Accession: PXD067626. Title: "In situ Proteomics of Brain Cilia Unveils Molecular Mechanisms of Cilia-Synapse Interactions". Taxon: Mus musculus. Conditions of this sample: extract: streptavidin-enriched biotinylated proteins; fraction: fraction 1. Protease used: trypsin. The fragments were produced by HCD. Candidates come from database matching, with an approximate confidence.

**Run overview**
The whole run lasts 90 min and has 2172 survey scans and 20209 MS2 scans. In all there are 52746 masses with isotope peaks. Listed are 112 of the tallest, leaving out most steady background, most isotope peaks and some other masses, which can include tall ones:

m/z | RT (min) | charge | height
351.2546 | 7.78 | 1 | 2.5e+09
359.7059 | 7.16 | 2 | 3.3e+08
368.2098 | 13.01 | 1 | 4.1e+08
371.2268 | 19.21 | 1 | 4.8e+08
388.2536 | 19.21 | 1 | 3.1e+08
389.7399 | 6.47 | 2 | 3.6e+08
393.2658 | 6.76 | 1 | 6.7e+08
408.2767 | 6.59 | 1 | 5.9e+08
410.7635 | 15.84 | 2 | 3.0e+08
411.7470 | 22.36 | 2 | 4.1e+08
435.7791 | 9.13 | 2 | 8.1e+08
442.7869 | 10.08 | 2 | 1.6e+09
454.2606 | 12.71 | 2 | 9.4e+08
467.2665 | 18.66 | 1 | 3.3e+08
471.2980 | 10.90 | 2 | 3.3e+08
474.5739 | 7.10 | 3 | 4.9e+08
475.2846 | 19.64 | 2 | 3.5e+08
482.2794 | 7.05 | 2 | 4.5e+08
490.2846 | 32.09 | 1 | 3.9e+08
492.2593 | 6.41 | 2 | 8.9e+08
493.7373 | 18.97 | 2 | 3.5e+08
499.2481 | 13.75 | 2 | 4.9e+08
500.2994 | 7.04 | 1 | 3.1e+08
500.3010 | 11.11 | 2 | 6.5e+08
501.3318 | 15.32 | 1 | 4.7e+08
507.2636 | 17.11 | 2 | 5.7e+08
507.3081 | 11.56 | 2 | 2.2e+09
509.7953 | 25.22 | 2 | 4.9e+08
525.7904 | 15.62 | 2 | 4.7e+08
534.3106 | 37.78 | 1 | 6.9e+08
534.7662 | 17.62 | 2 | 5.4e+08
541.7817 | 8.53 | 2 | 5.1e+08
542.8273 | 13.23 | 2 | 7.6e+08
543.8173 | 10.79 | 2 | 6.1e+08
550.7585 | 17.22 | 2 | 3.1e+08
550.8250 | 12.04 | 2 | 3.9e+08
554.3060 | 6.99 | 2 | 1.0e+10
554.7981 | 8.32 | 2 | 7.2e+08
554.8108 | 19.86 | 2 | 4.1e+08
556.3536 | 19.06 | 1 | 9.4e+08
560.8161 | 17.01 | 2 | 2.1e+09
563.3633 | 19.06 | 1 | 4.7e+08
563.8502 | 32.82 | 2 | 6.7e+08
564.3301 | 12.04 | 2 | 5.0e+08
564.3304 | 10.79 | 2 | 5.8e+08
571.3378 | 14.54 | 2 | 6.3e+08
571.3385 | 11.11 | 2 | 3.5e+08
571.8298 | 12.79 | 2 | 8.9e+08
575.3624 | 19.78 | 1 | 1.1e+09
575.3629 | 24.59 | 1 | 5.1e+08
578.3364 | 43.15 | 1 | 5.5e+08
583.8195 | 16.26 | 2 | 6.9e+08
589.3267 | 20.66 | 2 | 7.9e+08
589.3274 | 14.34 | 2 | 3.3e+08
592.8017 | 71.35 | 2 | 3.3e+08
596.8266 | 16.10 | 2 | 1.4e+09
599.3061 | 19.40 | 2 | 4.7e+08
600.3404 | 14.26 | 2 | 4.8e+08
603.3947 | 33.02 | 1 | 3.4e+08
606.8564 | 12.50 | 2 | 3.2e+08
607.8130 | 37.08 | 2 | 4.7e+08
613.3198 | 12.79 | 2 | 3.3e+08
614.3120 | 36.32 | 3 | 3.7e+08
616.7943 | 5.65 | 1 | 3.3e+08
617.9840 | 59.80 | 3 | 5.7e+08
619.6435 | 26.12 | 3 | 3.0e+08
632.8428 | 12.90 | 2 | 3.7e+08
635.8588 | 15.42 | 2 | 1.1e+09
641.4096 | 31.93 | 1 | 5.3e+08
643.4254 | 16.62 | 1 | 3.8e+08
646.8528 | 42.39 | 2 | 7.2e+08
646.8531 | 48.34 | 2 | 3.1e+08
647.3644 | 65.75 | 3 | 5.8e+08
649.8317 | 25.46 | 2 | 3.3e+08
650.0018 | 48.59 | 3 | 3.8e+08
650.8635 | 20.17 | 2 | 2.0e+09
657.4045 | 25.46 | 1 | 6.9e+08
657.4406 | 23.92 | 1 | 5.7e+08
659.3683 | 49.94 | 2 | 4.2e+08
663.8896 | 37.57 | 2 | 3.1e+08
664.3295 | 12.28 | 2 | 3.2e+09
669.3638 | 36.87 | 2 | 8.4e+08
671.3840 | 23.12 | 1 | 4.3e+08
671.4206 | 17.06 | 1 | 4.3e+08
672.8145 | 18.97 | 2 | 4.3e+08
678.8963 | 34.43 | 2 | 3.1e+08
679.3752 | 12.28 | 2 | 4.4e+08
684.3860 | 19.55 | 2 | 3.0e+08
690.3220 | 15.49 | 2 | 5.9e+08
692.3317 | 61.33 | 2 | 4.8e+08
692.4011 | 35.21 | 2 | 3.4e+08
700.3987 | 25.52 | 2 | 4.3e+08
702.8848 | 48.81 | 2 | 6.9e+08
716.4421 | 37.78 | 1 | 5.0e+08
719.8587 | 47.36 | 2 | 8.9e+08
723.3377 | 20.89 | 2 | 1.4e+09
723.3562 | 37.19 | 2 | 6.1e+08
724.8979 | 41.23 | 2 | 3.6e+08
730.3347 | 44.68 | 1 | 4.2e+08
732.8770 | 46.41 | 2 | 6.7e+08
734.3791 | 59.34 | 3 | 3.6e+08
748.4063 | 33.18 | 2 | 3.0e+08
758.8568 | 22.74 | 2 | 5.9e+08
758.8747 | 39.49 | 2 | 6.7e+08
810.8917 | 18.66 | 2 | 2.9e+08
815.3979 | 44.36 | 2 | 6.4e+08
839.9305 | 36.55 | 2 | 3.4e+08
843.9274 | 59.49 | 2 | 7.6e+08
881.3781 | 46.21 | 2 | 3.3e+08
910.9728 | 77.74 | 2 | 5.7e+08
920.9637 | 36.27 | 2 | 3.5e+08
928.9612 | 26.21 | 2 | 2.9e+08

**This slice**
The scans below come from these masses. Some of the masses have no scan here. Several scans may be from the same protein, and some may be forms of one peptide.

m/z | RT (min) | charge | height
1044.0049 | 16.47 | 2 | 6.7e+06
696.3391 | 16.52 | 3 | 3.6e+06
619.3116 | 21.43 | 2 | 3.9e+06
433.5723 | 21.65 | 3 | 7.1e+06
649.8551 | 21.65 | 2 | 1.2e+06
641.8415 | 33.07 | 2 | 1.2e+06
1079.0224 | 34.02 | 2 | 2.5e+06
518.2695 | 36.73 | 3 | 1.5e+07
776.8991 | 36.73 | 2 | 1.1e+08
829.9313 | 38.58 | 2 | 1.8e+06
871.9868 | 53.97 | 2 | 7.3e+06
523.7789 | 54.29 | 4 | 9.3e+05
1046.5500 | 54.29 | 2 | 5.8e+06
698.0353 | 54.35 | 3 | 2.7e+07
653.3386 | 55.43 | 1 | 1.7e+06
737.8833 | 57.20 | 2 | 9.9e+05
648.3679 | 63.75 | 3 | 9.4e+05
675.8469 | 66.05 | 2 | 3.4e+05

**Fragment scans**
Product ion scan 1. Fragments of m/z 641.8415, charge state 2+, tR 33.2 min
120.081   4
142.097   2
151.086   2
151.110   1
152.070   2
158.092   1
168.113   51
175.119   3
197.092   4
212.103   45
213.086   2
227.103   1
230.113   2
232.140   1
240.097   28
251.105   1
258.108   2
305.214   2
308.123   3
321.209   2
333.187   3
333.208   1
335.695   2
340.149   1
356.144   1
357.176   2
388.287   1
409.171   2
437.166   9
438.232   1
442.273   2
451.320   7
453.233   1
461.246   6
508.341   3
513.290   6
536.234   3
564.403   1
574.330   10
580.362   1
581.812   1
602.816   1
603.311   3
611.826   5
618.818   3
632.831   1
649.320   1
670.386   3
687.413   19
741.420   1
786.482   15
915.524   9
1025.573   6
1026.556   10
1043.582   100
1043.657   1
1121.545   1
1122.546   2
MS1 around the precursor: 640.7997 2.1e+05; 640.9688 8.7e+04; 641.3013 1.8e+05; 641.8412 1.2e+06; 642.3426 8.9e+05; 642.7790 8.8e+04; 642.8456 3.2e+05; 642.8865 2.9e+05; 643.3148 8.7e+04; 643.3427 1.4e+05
Candidates, best first: not identified

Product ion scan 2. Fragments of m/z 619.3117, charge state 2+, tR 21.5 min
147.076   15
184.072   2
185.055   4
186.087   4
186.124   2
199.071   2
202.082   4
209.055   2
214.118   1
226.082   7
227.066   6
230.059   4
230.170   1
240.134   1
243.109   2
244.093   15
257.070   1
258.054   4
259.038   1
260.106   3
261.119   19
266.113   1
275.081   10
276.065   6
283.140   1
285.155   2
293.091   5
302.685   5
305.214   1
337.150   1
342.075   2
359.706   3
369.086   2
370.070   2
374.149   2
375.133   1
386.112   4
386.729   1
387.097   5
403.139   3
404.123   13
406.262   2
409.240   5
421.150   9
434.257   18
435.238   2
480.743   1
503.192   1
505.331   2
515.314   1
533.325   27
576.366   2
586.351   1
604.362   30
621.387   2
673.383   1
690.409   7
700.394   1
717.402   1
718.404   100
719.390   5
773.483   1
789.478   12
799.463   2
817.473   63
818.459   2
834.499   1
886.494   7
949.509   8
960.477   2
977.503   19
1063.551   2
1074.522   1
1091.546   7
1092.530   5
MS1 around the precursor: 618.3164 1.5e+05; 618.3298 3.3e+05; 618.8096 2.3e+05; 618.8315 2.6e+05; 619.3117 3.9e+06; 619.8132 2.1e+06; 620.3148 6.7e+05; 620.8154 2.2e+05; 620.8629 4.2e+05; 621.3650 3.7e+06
Candidates, best first:
1. (+304.21)-EVANVC(+57.02)NQ, probability 0.99
Source protein: Protein VAC14 homolog (Vac14, Q80WQ2)
What each peak is:
m/z 147.076: y1
m/z 186.087: internal-AN
m/z 186.124: internal-NV-28
m/z 214.118: internal-NV
m/z 243.109: y2-18
m/z 244.093: y2-17
m/z 260.106: internal-VC(+57.02)
m/z 261.119: y2
m/z 275.081: internal-C(+57.02)N
m/z 285.155: internal-VAN
m/z 305.214: tag ion
m/z 374.149: internal-NVC(+57.02)
m/z 403.139: y3-18
m/z 404.123: y3-17
m/z 406.262: a1
m/z 421.150: y3
m/z 434.257: b1
m/z 503.192: y4-17
m/z 505.331: a2
m/z 515.314: b2-18
m/z 533.325: b2
m/z 576.366: a3
m/z 586.351: b3-18
m/z 604.362: b3
m/z 690.409: a4
m/z 700.394: b4-18
m/z 718.404: b4
m/z 789.478: a5
m/z 799.463: b5-18
m/z 817.473: b5
m/z 949.509: a6
m/z 960.477: b6-17
m/z 977.503: b6
m/z 1063.551: a7
m/z 1074.522: b7-17
m/z 1091.546: b7

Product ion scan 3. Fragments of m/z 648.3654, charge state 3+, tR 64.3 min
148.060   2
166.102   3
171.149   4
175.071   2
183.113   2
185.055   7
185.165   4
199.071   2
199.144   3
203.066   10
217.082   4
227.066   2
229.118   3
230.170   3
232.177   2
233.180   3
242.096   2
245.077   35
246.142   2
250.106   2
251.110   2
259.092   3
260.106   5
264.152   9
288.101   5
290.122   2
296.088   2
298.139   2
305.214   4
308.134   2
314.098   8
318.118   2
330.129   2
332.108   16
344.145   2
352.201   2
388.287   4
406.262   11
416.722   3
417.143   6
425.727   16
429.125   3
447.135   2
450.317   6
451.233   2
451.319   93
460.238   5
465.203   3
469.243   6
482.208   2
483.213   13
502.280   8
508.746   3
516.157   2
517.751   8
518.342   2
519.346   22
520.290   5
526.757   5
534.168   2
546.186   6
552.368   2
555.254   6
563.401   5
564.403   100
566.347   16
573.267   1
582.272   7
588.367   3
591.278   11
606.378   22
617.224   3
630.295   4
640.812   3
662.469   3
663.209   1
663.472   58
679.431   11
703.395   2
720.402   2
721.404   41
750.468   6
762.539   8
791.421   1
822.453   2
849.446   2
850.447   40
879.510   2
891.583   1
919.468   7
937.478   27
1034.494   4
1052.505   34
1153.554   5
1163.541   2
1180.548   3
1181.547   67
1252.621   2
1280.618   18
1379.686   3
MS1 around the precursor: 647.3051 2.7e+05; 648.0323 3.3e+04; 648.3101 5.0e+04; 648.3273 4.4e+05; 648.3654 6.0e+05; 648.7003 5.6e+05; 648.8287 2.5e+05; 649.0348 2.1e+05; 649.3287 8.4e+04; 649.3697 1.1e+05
Candidates, best first:
1. (+304.21)-TLSDESDEVVLK(+304.21), probability 0.99
Source protein: Protein VAC14 homolog (Vac14, Q80WQ2)
What each peak is:
m/z 171.149: internal-VV-28
m/z 175.071: internal-SD-28
m/z 185.055: internal-SD-18
m/z 199.071: internal-ES-18
m/z 199.144: internal-VV
m/z 203.066: internal-SD
m/z 217.082: internal-ES
m/z 227.066: internal-DE-18
m/z 229.118: internal-EV
m/z 245.077: internal-DE
m/z 305.214: tag ion
m/z 314.098: internal-SDE-18
m/z 332.108: internal-SDE
m/z 344.145: internal-DEV
m/z 406.262: b1
m/z 447.135: internal-DESD
m/z 451.319: y1
m/z 519.346: b2
m/z 564.403: y2
m/z 588.367: b3-18
m/z 606.378: b3
m/z 663.472: y3
m/z 703.395: b4-18
m/z 721.404: b4
m/z 762.539: y4
m/z 822.453: a5
m/z 850.447: b5
m/z 891.583: y5
m/z 919.468: b6-18
m/z 937.478: b6
m/z 1034.494: b7-18
m/z 1052.505: b7
m/z 1153.554: a8
m/z 1163.541: b8-18
m/z 1181.547: b8
m/z 1252.621: a9
m/z 1280.618: b9
m/z 1379.686: b10

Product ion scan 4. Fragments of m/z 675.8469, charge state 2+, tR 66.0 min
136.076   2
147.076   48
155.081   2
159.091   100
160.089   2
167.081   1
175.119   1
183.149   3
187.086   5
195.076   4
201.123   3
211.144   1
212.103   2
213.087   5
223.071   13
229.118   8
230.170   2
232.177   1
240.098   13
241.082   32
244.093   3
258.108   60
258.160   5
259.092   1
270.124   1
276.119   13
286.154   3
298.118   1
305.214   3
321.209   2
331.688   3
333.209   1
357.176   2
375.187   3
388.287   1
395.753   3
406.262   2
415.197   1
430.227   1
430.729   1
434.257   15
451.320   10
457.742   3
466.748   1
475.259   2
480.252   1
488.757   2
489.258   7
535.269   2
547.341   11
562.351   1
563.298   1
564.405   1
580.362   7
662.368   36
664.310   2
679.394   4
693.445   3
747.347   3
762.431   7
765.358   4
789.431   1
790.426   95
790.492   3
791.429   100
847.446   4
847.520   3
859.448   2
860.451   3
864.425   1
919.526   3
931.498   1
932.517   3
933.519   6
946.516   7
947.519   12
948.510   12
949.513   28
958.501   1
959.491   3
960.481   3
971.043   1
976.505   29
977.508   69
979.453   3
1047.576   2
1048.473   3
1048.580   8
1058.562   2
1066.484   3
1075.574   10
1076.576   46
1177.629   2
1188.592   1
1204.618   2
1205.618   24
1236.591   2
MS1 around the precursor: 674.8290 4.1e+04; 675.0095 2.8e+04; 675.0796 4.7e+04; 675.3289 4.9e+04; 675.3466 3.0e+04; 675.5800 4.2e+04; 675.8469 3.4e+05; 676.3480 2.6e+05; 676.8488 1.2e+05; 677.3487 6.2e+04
Candidates, best first:
1. (+304.21)-ELDQWVEQ, probability 0.99
Source protein: Serine/threonine-protein phosphatase 2A catalytic subunit beta isoform (Ppp2cb, P62715)
What each peak is:
m/z 147.076: y1
m/z 159.091: imm. W
m/z 201.123: internal-LD-28
m/z 229.118: internal-LD
m/z 244.093: internal-DQ
m/z 258.108: y2-18
m/z 258.160: internal-WV-28
m/z 259.092: y2-17
m/z 276.119: y2
m/z 286.154: internal-WV
m/z 305.214: tag ion
m/z 357.176: y3-18
m/z 375.187: y3
m/z 406.262: a1
m/z 415.197: internal-WVE
m/z 434.257: b1
m/z 547.341: b2
m/z 662.368: b3
m/z 762.431: a4
m/z 790.426: b4
m/z 948.510: a5
m/z 958.501: b5-18
m/z 976.505: b5
m/z 1047.576: a6
m/z 1075.574: b6
m/z 1204.618: b7

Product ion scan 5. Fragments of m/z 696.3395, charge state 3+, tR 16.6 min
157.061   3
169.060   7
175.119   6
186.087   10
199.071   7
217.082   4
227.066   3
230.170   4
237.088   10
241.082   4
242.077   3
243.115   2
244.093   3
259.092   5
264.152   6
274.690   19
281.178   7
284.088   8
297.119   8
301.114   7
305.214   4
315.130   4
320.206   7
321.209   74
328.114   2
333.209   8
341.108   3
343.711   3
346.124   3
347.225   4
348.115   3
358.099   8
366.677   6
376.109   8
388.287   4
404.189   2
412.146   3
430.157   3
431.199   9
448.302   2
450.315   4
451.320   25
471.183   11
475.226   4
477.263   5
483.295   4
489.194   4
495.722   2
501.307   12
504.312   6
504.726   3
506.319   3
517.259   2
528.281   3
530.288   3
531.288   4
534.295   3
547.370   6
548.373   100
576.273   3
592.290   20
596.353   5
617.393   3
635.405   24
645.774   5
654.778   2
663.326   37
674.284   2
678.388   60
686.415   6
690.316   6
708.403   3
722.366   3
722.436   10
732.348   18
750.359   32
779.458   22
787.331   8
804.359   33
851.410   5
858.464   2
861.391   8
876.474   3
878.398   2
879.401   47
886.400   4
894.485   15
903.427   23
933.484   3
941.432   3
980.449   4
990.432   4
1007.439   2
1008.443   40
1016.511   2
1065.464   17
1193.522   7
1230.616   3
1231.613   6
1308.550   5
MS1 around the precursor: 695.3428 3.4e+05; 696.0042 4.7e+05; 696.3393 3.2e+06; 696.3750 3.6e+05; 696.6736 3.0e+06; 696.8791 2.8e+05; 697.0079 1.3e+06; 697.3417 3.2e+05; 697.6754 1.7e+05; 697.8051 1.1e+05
Candidates, best first:
1. (+304.21)-GDDASEEGQN(+0.98)GSSPK(+304.21), probability 0.99
Source protein: Alpha-adducin (Add1, Q9QYC0)
What each peak is:
m/z 186.087: internal-GQ
m/z 199.071: internal-SE-18
m/z 217.082: internal-SE
m/z 241.082: internal-EE-18
m/z 244.093: internal-QN(+0.98)
m/z 259.092: internal-EE
m/z 274.690: y2^2
m/z 297.119: internal-EGQ-18
m/z 301.114: internal-GQN(+0.98)
m/z 305.214: tag ion
m/z 315.130: internal-EGQ
m/z 328.114: internal-SEE-18
m/z 346.124: internal-SEE
m/z 430.157: internal-EGQN(+0.98)
m/z 451.320: y1
m/z 477.263: b2
m/z 548.373: y2
m/z 592.290: b3
m/z 617.393: y3-18
m/z 635.405: y3
m/z 663.326: b4
m/z 722.366: a5
m/z 722.436: y4
m/z 732.348: b5-18
m/z 750.359: b5
m/z 779.458: y5
m/z 851.410: a6
m/z 861.391: b6-18
m/z 876.474: y6-18
m/z 879.401: b6
m/z 894.485: y6
m/z 980.449: a7
m/z 990.432: b7-18
m/z 1008.443: b7
m/z 1065.464: b8
m/z 1193.522: b9
m/z 1308.550: b10

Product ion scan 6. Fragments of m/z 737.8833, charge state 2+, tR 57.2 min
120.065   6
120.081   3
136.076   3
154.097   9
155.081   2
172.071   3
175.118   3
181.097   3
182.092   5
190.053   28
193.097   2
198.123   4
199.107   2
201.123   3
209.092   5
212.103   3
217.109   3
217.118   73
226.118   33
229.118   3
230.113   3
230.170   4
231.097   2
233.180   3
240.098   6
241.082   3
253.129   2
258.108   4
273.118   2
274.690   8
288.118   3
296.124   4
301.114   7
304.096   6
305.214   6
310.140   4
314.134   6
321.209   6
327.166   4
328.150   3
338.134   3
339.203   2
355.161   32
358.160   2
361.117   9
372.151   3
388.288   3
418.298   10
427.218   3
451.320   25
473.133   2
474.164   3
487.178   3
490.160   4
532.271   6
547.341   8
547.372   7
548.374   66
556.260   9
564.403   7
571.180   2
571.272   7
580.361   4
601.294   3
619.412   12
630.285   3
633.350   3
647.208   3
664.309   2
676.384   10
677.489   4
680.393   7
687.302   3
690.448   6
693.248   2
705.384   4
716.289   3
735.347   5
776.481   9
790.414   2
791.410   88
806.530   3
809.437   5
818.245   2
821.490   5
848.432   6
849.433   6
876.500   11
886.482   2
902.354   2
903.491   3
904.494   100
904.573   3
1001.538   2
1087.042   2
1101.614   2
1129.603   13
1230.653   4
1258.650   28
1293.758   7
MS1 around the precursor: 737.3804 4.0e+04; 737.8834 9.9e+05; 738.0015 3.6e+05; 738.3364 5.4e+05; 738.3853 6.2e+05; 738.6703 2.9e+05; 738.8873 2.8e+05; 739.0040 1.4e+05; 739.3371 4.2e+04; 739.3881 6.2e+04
Candidates, best first:
1. (+304.21)-LEEDLPQEPT, probability 0.99
Source protein: Alpha-adducin (Add1, Q9QYC0)
What each peak is:
m/z 120.065: y1
m/z 198.123: internal-PQ-28
m/z 199.107: y2-18
m/z 201.123: internal-DL-28
m/z 217.118: y2
m/z 226.118: internal-PQ
m/z 229.118: internal-DL
m/z 230.113: internal-QE-28
m/z 240.098: internal-QE-18
m/z 258.108: internal-QE
m/z 305.214: tag ion
m/z 328.150: y3-18
m/z 339.203: internal-LPQ
m/z 355.161: internal-PQE
m/z 358.160: internal-EDL
m/z 418.298: b1
m/z 547.341: b2
m/z 571.272: y5
m/z 676.384: b3
m/z 791.410: b4
m/z 876.500: a5
m/z 886.482: b5-18
m/z 904.494: b5
m/z 1001.538: b6
m/z 1101.614: a7
m/z 1129.603: b7
m/z 1230.653: a8
m/z 1258.650: b8

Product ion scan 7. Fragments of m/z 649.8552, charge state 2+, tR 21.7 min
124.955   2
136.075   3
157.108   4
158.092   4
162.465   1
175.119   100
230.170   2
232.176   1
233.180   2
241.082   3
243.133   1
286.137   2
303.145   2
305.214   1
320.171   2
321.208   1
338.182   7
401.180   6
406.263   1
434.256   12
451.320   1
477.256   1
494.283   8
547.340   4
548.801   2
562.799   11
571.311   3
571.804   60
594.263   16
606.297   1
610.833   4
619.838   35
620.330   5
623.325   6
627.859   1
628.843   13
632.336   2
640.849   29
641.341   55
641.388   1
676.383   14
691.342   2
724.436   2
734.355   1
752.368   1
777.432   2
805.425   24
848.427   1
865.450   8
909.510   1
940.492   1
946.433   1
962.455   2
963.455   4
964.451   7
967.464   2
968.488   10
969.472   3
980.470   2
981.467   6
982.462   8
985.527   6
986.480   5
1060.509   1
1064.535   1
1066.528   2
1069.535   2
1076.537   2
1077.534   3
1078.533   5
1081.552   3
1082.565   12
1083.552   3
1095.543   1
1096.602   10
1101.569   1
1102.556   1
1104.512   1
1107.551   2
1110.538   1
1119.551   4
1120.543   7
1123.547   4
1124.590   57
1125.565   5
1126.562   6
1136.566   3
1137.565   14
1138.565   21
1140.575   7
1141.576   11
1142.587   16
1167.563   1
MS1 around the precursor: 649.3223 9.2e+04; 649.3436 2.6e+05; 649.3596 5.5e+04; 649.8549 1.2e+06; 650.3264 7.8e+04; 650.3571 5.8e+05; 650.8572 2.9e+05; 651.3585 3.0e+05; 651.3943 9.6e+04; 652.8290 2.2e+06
Candidates, best first:
1. (+304.21)-ELEEYRR, probability 0.99
Source protein: Alpha-adducin (Add1, Q9QYC0)
What each peak is:
m/z 136.075: imm. Y
m/z 157.108: y1-18
m/z 158.092: y1-17
m/z 175.119: y1
m/z 243.133: internal-LE
m/z 305.214: tag ion
m/z 320.171: internal-YR
m/z 406.263: a1
m/z 434.256: b1
m/z 477.256: y3-17
m/z 494.283: y3
m/z 547.340: b2
m/z 562.799: b6^2
m/z 606.297: y4-17
m/z 623.325: y4
m/z 640.849: p-18^2
m/z 641.341: p-17^2
m/z 676.383: b3
m/z 734.355: y5-18
m/z 752.368: y5
m/z 777.432: a4
m/z 805.425: b4
m/z 848.427: y6-17
m/z 865.450: y6
m/z 940.492: a5
m/z 968.488: b5
m/z 1124.590: b6

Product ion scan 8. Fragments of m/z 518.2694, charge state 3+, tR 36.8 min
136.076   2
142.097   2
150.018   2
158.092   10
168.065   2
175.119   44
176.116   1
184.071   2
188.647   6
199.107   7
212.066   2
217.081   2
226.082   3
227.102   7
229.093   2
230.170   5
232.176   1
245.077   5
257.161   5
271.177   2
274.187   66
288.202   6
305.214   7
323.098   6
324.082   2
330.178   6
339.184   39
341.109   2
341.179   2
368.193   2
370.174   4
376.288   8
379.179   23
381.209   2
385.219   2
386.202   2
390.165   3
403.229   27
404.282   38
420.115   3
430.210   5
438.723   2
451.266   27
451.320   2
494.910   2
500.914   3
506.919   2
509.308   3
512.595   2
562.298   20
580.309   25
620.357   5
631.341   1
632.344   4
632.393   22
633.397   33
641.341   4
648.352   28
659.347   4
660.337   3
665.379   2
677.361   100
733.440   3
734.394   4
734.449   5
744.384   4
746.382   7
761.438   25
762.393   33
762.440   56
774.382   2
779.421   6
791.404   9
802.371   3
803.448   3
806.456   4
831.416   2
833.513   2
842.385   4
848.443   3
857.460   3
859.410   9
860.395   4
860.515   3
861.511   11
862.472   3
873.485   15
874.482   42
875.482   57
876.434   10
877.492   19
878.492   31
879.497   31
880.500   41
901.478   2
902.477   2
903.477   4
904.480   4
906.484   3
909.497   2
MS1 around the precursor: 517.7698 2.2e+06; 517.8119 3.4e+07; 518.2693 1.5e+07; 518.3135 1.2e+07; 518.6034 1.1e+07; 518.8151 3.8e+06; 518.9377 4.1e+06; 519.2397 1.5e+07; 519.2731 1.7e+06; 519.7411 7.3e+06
Candidates, best first:
1. (+304.21)-VDENNPEYLR, probability 0.99
Source protein: Alpha-adducin (Add1, Q9QYC0)
What each peak is:
m/z 136.076: imm. Y
m/z 158.092: y1-17
m/z 175.119: y1
m/z 271.177: y2-17
m/z 288.202: y2
m/z 305.214: tag ion
m/z 330.178: y5-18^2
m/z 339.184: y5^2
m/z 376.288: a1
m/z 390.165: internal-PEY
m/z 404.282: b1
m/z 451.266: y3
m/z 512.595: p-17^3
m/z 562.298: y4-18
m/z 580.309: y4
m/z 620.357: a3
m/z 648.352: b3
m/z 659.347: y5-18
m/z 660.337: y5-17
m/z 677.361: y5
m/z 744.384: b4-18
m/z 762.393: b4
m/z 774.382: y6-17
m/z 791.404: y6
m/z 848.443: a5
m/z 859.410: b5-17
m/z 876.434: b5

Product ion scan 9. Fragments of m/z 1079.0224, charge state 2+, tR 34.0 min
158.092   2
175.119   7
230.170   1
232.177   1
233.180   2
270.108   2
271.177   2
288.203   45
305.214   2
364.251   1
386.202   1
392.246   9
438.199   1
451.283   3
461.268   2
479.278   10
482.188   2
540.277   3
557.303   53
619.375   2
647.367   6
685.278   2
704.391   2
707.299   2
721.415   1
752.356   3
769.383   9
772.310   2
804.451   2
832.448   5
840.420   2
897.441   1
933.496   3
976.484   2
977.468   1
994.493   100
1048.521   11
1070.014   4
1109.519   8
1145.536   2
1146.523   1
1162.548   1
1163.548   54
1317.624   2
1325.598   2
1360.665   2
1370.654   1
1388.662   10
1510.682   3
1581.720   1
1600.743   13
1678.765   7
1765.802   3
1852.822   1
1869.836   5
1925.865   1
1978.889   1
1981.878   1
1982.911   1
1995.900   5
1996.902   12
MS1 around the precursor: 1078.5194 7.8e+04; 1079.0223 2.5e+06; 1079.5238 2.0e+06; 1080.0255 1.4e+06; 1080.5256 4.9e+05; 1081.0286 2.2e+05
Candidates, best first:
1. (+304.21)-SSPAGQTDDPGAPDGPDLR, probability 0.99
Source protein: Protein VAC14 homolog (Vac14, Q80WQ2)
What each peak is:
m/z 158.092: y1-17
m/z 175.119: y1
m/z 270.108: internal-DPG
m/z 271.177: y2-17
m/z 288.203: y2
m/z 305.214: tag ion
m/z 364.251: a1
m/z 386.202: y3-17
m/z 392.246: b1
m/z 438.199: internal-PGAPD
m/z 451.283: a2
m/z 461.268: b2-18
m/z 479.278: b2
m/z 482.188: internal-PDGPD
m/z 540.277: y5-17
m/z 557.303: y5
m/z 619.375: a4
m/z 647.367: b4
m/z 704.391: b5
m/z 752.356: y7-17
m/z 769.383: y7
m/z 804.451: a6
m/z 832.448: b6
m/z 840.420: y8
m/z 897.441: y9
m/z 933.496: b7
m/z 976.484: y10-18
m/z 977.468: y10-17
m/z 994.493: y10
m/z 1048.521: b8
m/z 1070.014: p-18^2
m/z 1109.519: y11
m/z 1145.536: b9-18
m/z 1146.523: b9-17
m/z 1163.548: b9
m/z 1317.624: b11
m/z 1325.598: y13
m/z 1360.665: a12
m/z 1370.654: b12-18
m/z 1388.662: b12
m/z 1510.682: y15
m/z 1581.720: y16
m/z 1600.743: b14
m/z 1678.765: y17
m/z 1765.802: y18
m/z 1852.822: b17-17
m/z 1869.836: b17
m/z 1982.911: b18

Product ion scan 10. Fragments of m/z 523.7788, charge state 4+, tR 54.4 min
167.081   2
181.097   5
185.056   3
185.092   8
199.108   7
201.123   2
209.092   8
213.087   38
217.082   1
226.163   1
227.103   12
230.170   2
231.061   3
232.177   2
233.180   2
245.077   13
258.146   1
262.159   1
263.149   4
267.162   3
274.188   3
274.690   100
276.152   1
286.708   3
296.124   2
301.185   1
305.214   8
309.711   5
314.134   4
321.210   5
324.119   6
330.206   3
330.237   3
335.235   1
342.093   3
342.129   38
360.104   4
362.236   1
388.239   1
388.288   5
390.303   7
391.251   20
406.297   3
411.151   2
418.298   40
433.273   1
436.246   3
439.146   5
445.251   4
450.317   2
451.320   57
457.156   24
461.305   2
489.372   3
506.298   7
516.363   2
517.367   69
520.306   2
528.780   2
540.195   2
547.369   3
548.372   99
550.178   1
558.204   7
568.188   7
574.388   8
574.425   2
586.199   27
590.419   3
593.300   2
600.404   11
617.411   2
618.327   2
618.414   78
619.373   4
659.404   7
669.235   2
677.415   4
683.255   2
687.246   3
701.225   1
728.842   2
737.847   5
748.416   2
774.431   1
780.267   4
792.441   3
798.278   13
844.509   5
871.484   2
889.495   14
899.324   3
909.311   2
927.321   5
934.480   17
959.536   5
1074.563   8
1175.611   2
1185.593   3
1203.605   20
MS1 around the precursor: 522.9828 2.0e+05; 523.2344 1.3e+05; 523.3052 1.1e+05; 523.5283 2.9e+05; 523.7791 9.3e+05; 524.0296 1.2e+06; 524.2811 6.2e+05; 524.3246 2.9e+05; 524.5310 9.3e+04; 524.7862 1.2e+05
Candidates, best first:
1. (+304.21)-LVTPEDDEPDEPK(+304.21), probability 0.99
Source protein: Protein VAC14 homolog (Vac14, Q80WQ2)
What each peak is:
m/z 181.097: internal-TP-18
m/z 185.092: internal-PD-28
m/z 199.108: internal-TP
m/z 201.123: internal-VT
m/z 209.092: internal-PE-18
m/z 213.087: internal-PD
m/z 217.082: internal-ED-28
m/z 226.163: y1^2
m/z 227.103: internal-PE
m/z 231.061: internal-DD
m/z 245.077: internal-ED
m/z 274.690: y2^2
m/z 305.214: tag ion
m/z 324.119: internal-PED-18
m/z 330.206: y3-18^2
m/z 342.093: internal-EDD-18
m/z 342.129: internal-PED
m/z 360.104: internal-EDD
m/z 390.303: a1
m/z 418.298: b1
m/z 436.246: y5-18^2
m/z 445.251: y5^2
m/z 451.320: y1
m/z 457.156: internal-PEDD
m/z 489.372: a2
m/z 517.367: b2
m/z 548.372: y2
m/z 586.199: internal-PEDDE
m/z 590.419: a3
m/z 600.404: b3-18
m/z 618.414: b3
m/z 659.404: y3-18
m/z 677.415: y3
m/z 683.255: internal-PEDDEP
m/z 728.842: y10-18^2
m/z 737.847: y10^2
m/z 774.431: y4-18
m/z 792.441: y4
m/z 844.509: b5
m/z 871.484: y5-18
m/z 889.495: y5
m/z 959.536: b6
m/z 1074.563: b7
m/z 1175.611: a8
m/z 1185.593: b8-18
m/z 1203.605: b8

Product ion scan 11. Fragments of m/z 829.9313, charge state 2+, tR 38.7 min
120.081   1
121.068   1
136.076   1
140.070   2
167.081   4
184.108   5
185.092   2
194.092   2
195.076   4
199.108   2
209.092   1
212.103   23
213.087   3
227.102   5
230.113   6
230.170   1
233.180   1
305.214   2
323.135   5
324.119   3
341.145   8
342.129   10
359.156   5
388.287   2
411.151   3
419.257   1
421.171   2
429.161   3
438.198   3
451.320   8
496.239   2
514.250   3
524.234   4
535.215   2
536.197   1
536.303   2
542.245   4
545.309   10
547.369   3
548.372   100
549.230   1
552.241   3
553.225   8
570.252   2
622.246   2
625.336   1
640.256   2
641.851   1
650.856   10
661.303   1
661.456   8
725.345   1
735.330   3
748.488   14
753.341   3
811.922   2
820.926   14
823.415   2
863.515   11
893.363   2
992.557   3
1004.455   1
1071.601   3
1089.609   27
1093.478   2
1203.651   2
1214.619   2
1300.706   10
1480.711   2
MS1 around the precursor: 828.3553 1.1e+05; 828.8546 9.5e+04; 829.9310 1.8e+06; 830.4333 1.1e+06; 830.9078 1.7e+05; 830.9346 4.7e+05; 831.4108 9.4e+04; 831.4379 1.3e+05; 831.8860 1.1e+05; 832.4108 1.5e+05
Candidates, best first:
1. QTEPNPEDSLPK(+304.21), probability 0.99
Source protein: Protein VAC14 homolog (Vac14, Q80WQ2)
What each peak is:
m/z 199.108: internal-EP-28
m/z 209.092: internal-EP-18
m/z 212.103: b2-18
m/z 213.087: b2-17
m/z 227.102: internal-EP
m/z 230.113: b2
m/z 305.214: tag ion
m/z 341.145: b3-18
m/z 342.129: b3-17
m/z 359.156: b3
m/z 429.161: internal-PEDS
m/z 438.198: b4-18
m/z 451.320: y1
m/z 536.303: y7-18^2
m/z 542.245: internal-PEDSL
m/z 545.309: y7^2
m/z 548.372: y2
m/z 552.241: b5-18
m/z 553.225: b5-17
m/z 570.252: b5
m/z 640.256: internal-PNPEDS
m/z 641.851: y9-18^2
m/z 650.856: y9^2
m/z 661.456: y3
m/z 748.488: y4
m/z 820.926: p-18^2
m/z 863.515: y5
m/z 893.363: b8-18
m/z 992.557: y6
m/z 1071.601: y7-18
m/z 1089.609: y7
m/z 1093.478: b10-18
m/z 1203.651: y8
m/z 1300.706: y9

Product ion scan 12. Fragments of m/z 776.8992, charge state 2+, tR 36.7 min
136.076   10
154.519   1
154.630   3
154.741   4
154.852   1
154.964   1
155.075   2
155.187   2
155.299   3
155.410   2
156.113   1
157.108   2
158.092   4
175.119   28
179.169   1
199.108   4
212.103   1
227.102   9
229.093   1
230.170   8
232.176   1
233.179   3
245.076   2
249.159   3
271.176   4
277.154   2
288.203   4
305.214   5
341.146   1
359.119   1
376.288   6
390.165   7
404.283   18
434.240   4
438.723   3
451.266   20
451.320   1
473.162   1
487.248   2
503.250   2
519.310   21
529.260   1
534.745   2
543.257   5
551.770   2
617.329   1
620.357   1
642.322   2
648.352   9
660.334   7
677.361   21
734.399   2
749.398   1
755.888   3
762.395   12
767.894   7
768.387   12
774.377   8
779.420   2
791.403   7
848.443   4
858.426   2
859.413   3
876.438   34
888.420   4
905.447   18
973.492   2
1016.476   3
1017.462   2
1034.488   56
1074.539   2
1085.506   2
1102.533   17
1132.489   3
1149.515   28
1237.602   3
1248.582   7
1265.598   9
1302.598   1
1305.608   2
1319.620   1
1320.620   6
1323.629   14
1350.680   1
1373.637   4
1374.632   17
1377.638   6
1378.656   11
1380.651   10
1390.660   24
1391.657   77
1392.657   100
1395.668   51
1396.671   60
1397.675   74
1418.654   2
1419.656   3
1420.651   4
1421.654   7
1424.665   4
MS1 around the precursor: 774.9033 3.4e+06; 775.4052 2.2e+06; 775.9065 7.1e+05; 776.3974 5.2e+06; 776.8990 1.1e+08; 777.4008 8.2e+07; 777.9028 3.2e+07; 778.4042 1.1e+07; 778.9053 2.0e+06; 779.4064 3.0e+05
The same neutral mass as scan 8, at another charge and at about the same time. Recurring here: that scan's b3, b4, b5, y1, y2, y3, y5 and y6.
Candidates, best first:
1. (+304.21)-VDENNPEYLR, probability 0.99
Source protein: Alpha-adducin (Add1, Q9QYC0)
What each peak is:
m/z 136.076: imm. Y
m/z 157.108: y1-18
m/z 158.092: y1-17
m/z 175.119: y1
m/z 199.108: internal-PE-28
m/z 212.103: internal-NP
m/z 227.102: internal-PE
m/z 229.093: internal-NN
m/z 245.076: internal-DE
m/z 249.159: internal-YL-28
m/z 271.176: y2-17
m/z 277.154: internal-YL
m/z 288.203: y2
m/z 305.214: tag ion
m/z 341.146: internal-NPE
m/z 359.119: internal-DEN
m/z 376.288: a1
m/z 390.165: internal-PEY
m/z 404.283: b1
m/z 434.240: y3-17
m/z 451.266: y3
m/z 473.162: internal-DENN
m/z 503.250: internal-PEYL
m/z 519.310: b2
m/z 620.357: a3
m/z 648.352: b3
m/z 660.334: y5-17
m/z 677.361: y5
m/z 734.399: a4
m/z 762.395: b4
m/z 767.894: p-18^2
m/z 768.387: p-17^2
m/z 774.377: y6-17
m/z 791.403: y6
m/z 848.443: a5
m/z 858.426: b5-18
m/z 859.413: b5-17
m/z 876.438: b5
m/z 888.420: y7-17
m/z 905.447: y7
m/z 973.492: b6
m/z 1016.476: y8-18
m/z 1017.462: y8-17
m/z 1034.488: y8
m/z 1074.539: a7
m/z 1085.506: b7-17
m/z 1102.533: b7
m/z 1132.489: y9-17
m/z 1149.515: y9
m/z 1237.602: a8
m/z 1265.598: b8

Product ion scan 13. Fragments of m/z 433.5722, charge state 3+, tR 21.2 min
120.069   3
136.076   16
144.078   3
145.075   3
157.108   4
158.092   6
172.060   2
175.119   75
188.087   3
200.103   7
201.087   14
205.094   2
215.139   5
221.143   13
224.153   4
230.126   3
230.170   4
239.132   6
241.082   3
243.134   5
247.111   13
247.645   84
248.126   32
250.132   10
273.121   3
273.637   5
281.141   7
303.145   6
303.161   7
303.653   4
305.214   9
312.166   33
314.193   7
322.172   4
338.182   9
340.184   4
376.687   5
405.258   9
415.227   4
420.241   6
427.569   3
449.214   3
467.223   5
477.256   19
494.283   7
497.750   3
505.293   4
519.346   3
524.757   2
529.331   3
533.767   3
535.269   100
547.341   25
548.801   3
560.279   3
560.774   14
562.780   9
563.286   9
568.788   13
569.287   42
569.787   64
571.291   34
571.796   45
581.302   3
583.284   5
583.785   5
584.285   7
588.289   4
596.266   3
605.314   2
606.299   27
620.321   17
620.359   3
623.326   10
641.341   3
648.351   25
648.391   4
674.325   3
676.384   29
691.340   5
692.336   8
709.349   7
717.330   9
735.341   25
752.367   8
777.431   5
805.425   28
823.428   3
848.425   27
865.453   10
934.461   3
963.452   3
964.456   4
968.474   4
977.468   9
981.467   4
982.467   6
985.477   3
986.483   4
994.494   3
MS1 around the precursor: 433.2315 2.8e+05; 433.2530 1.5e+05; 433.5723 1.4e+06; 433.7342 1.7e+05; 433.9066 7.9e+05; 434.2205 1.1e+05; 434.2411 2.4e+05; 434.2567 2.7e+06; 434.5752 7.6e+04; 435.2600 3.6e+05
The same neutral mass as scan 7, in a different charge state and at about the same time. Recurring here: that scan's b2, b3, b4, y1, y3, y4, y5 and y6.
Candidates, best first:
1. (+304.21)-ELEEYRR, probability 0.99
Source protein: Alpha-adducin (Add1, Q9QYC0)
What each peak is:
m/z 136.076: imm. Y
m/z 157.108: y1-18
m/z 158.092: y1-17
m/z 175.119: y1
m/z 215.139: internal-LE-28
m/z 239.132: y3-17^2
m/z 243.134: internal-LE
m/z 247.645: y3^2
m/z 303.161: y4-18^2
m/z 303.653: y4-17^2
m/z 305.214: tag ion
m/z 312.166: y4^2
m/z 314.193: y2-17
m/z 376.687: y5^2
m/z 427.569: p-18^3
m/z 449.214: internal-EYR
m/z 477.256: y3-17
m/z 494.283: y3
m/z 519.346: a2
m/z 529.331: b2-18
m/z 547.341: b2
m/z 605.314: y4-18
m/z 606.299: y4-17
m/z 623.326: y4
m/z 648.391: a3
m/z 676.384: b3
m/z 735.341: y5-17
m/z 752.367: y5
m/z 777.431: a4
m/z 805.425: b4
m/z 848.425: y6-17
m/z 865.453: y6

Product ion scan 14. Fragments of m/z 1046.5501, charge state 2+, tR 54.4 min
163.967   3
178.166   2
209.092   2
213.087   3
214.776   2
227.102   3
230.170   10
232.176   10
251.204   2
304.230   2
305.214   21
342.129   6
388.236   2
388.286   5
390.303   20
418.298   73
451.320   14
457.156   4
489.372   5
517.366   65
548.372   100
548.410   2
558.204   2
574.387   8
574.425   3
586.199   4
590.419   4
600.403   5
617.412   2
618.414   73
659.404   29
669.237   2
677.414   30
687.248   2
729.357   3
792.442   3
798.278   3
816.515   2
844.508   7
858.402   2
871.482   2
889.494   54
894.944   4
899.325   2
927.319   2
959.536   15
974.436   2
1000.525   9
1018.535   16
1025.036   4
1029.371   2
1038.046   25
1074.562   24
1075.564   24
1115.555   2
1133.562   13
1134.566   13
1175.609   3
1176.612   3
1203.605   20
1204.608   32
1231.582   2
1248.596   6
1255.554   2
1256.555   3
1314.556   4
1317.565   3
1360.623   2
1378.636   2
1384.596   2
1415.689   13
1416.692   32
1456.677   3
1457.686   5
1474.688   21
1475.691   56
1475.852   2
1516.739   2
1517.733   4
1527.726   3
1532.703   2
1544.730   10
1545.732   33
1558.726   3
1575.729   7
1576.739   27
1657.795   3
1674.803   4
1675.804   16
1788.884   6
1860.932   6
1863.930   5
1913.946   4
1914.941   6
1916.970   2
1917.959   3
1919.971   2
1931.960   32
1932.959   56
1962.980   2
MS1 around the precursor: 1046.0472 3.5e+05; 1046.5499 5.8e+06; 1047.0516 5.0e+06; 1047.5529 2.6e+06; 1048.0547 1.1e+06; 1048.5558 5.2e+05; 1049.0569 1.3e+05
The same neutral mass as scan 10, in a different charge state and at about the same time. The peaks in common include that scan's b6, b7, b8, y1, y2, y3, y4 and y5.
Candidates, best first:
1. (+304.21)-LVTPEDDEPDEPK(+304.21), probability 0.99
Source protein: Protein VAC14 homolog (Vac14, Q80WQ2)
What each peak is:
m/z 209.092: internal-PE-18
m/z 213.087: internal-PD
m/z 227.102: internal-PE
m/z 305.214: tag ion
m/z 342.129: internal-PED
m/z 390.303: a1
m/z 418.298: b1
m/z 451.320: y1
m/z 457.156: internal-PEDD
m/z 489.372: a2
m/z 517.366: b2
m/z 548.372: y2
m/z 586.199: internal-PEDDE
m/z 590.419: a3
m/z 600.403: b3-18
m/z 618.414: b3
m/z 659.404: y3-18
m/z 677.414: y3
m/z 792.442: y4
m/z 816.515: a5
m/z 844.508: b5
m/z 871.482: y5-18
m/z 889.494: y5
m/z 959.536: b6
m/z 1000.525: y6-18
m/z 1018.535: y6
m/z 1038.046: p-17^2
m/z 1074.562: b7
m/z 1075.564: b7 iso1
m/z 1115.555: y7-18
m/z 1133.562: y7
m/z 1134.566: y7 iso1
m/z 1175.609: a8
m/z 1176.612: a8 iso1
m/z 1203.605: b8
m/z 1248.596: y8
m/z 1415.689: b10
m/z 1456.677: y10-18
m/z 1457.686: y10-18 iso1
m/z 1474.688: y10
m/z 1516.739: a11
m/z 1544.730: b11
m/z 1575.729: y11
m/z 1674.803: y12

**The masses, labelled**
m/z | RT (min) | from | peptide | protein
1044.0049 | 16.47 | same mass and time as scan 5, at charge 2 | (+304.21)-GDDASEEGQN(+0.98)GSSPK(+304.21) | Add1
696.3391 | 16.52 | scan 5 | (+304.21)-GDDASEEGQN(+0.98)GSSPK(+304.21) | Add1
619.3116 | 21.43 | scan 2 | (+304.21)-EVANVC(+57.02)NQ | Vac14
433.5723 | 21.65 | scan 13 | (+304.21)-ELEEYRR | Add1
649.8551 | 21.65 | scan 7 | (+304.21)-ELEEYRR | Add1
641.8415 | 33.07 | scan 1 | unlabelled | -
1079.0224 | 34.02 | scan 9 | (+304.21)-SSPAGQTDDPGAPDGPDLR | Vac14
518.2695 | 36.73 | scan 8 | (+304.21)-VDENNPEYLR | Add1
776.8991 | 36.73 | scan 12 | (+304.21)-VDENNPEYLR | Add1
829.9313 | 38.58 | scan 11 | QTEPNPEDSLPK(+304.21) | Vac14
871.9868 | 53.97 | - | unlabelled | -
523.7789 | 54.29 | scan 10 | (+304.21)-LVTPEDDEPDEPK(+304.21) | Vac14
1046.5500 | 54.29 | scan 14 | (+304.21)-LVTPEDDEPDEPK(+304.21) | Vac14
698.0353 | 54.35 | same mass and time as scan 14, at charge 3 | (+304.21)-LVTPEDDEPDEPK(+304.21) | Vac14
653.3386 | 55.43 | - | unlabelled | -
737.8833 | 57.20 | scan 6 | (+304.21)-LEEDLPQEPT | Add1
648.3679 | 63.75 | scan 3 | (+304.21)-TLSDESDEVVLK(+304.21) | Vac14
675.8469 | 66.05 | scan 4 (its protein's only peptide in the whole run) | (+304.21)-ELDQWVEQ | Ppp2cb (rests on one peptide)

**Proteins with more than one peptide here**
- Scans 2, 3, 9, 10, 11 and 14: 5 peptides of Protein VAC14 homolog (Vac14, Q80WQ2). These scans cover residues 319-326, 331-343, 349-360, 450-461 and 471-489 of its 782 residues.
- Scans 5, 6, 7, 8, 12 and 13: 4 peptides of Alpha-adducin (Add1, Q9QYC0). These scans cover residues 28-37, 453-467, 571-577 and 618-627 of its 735 residues.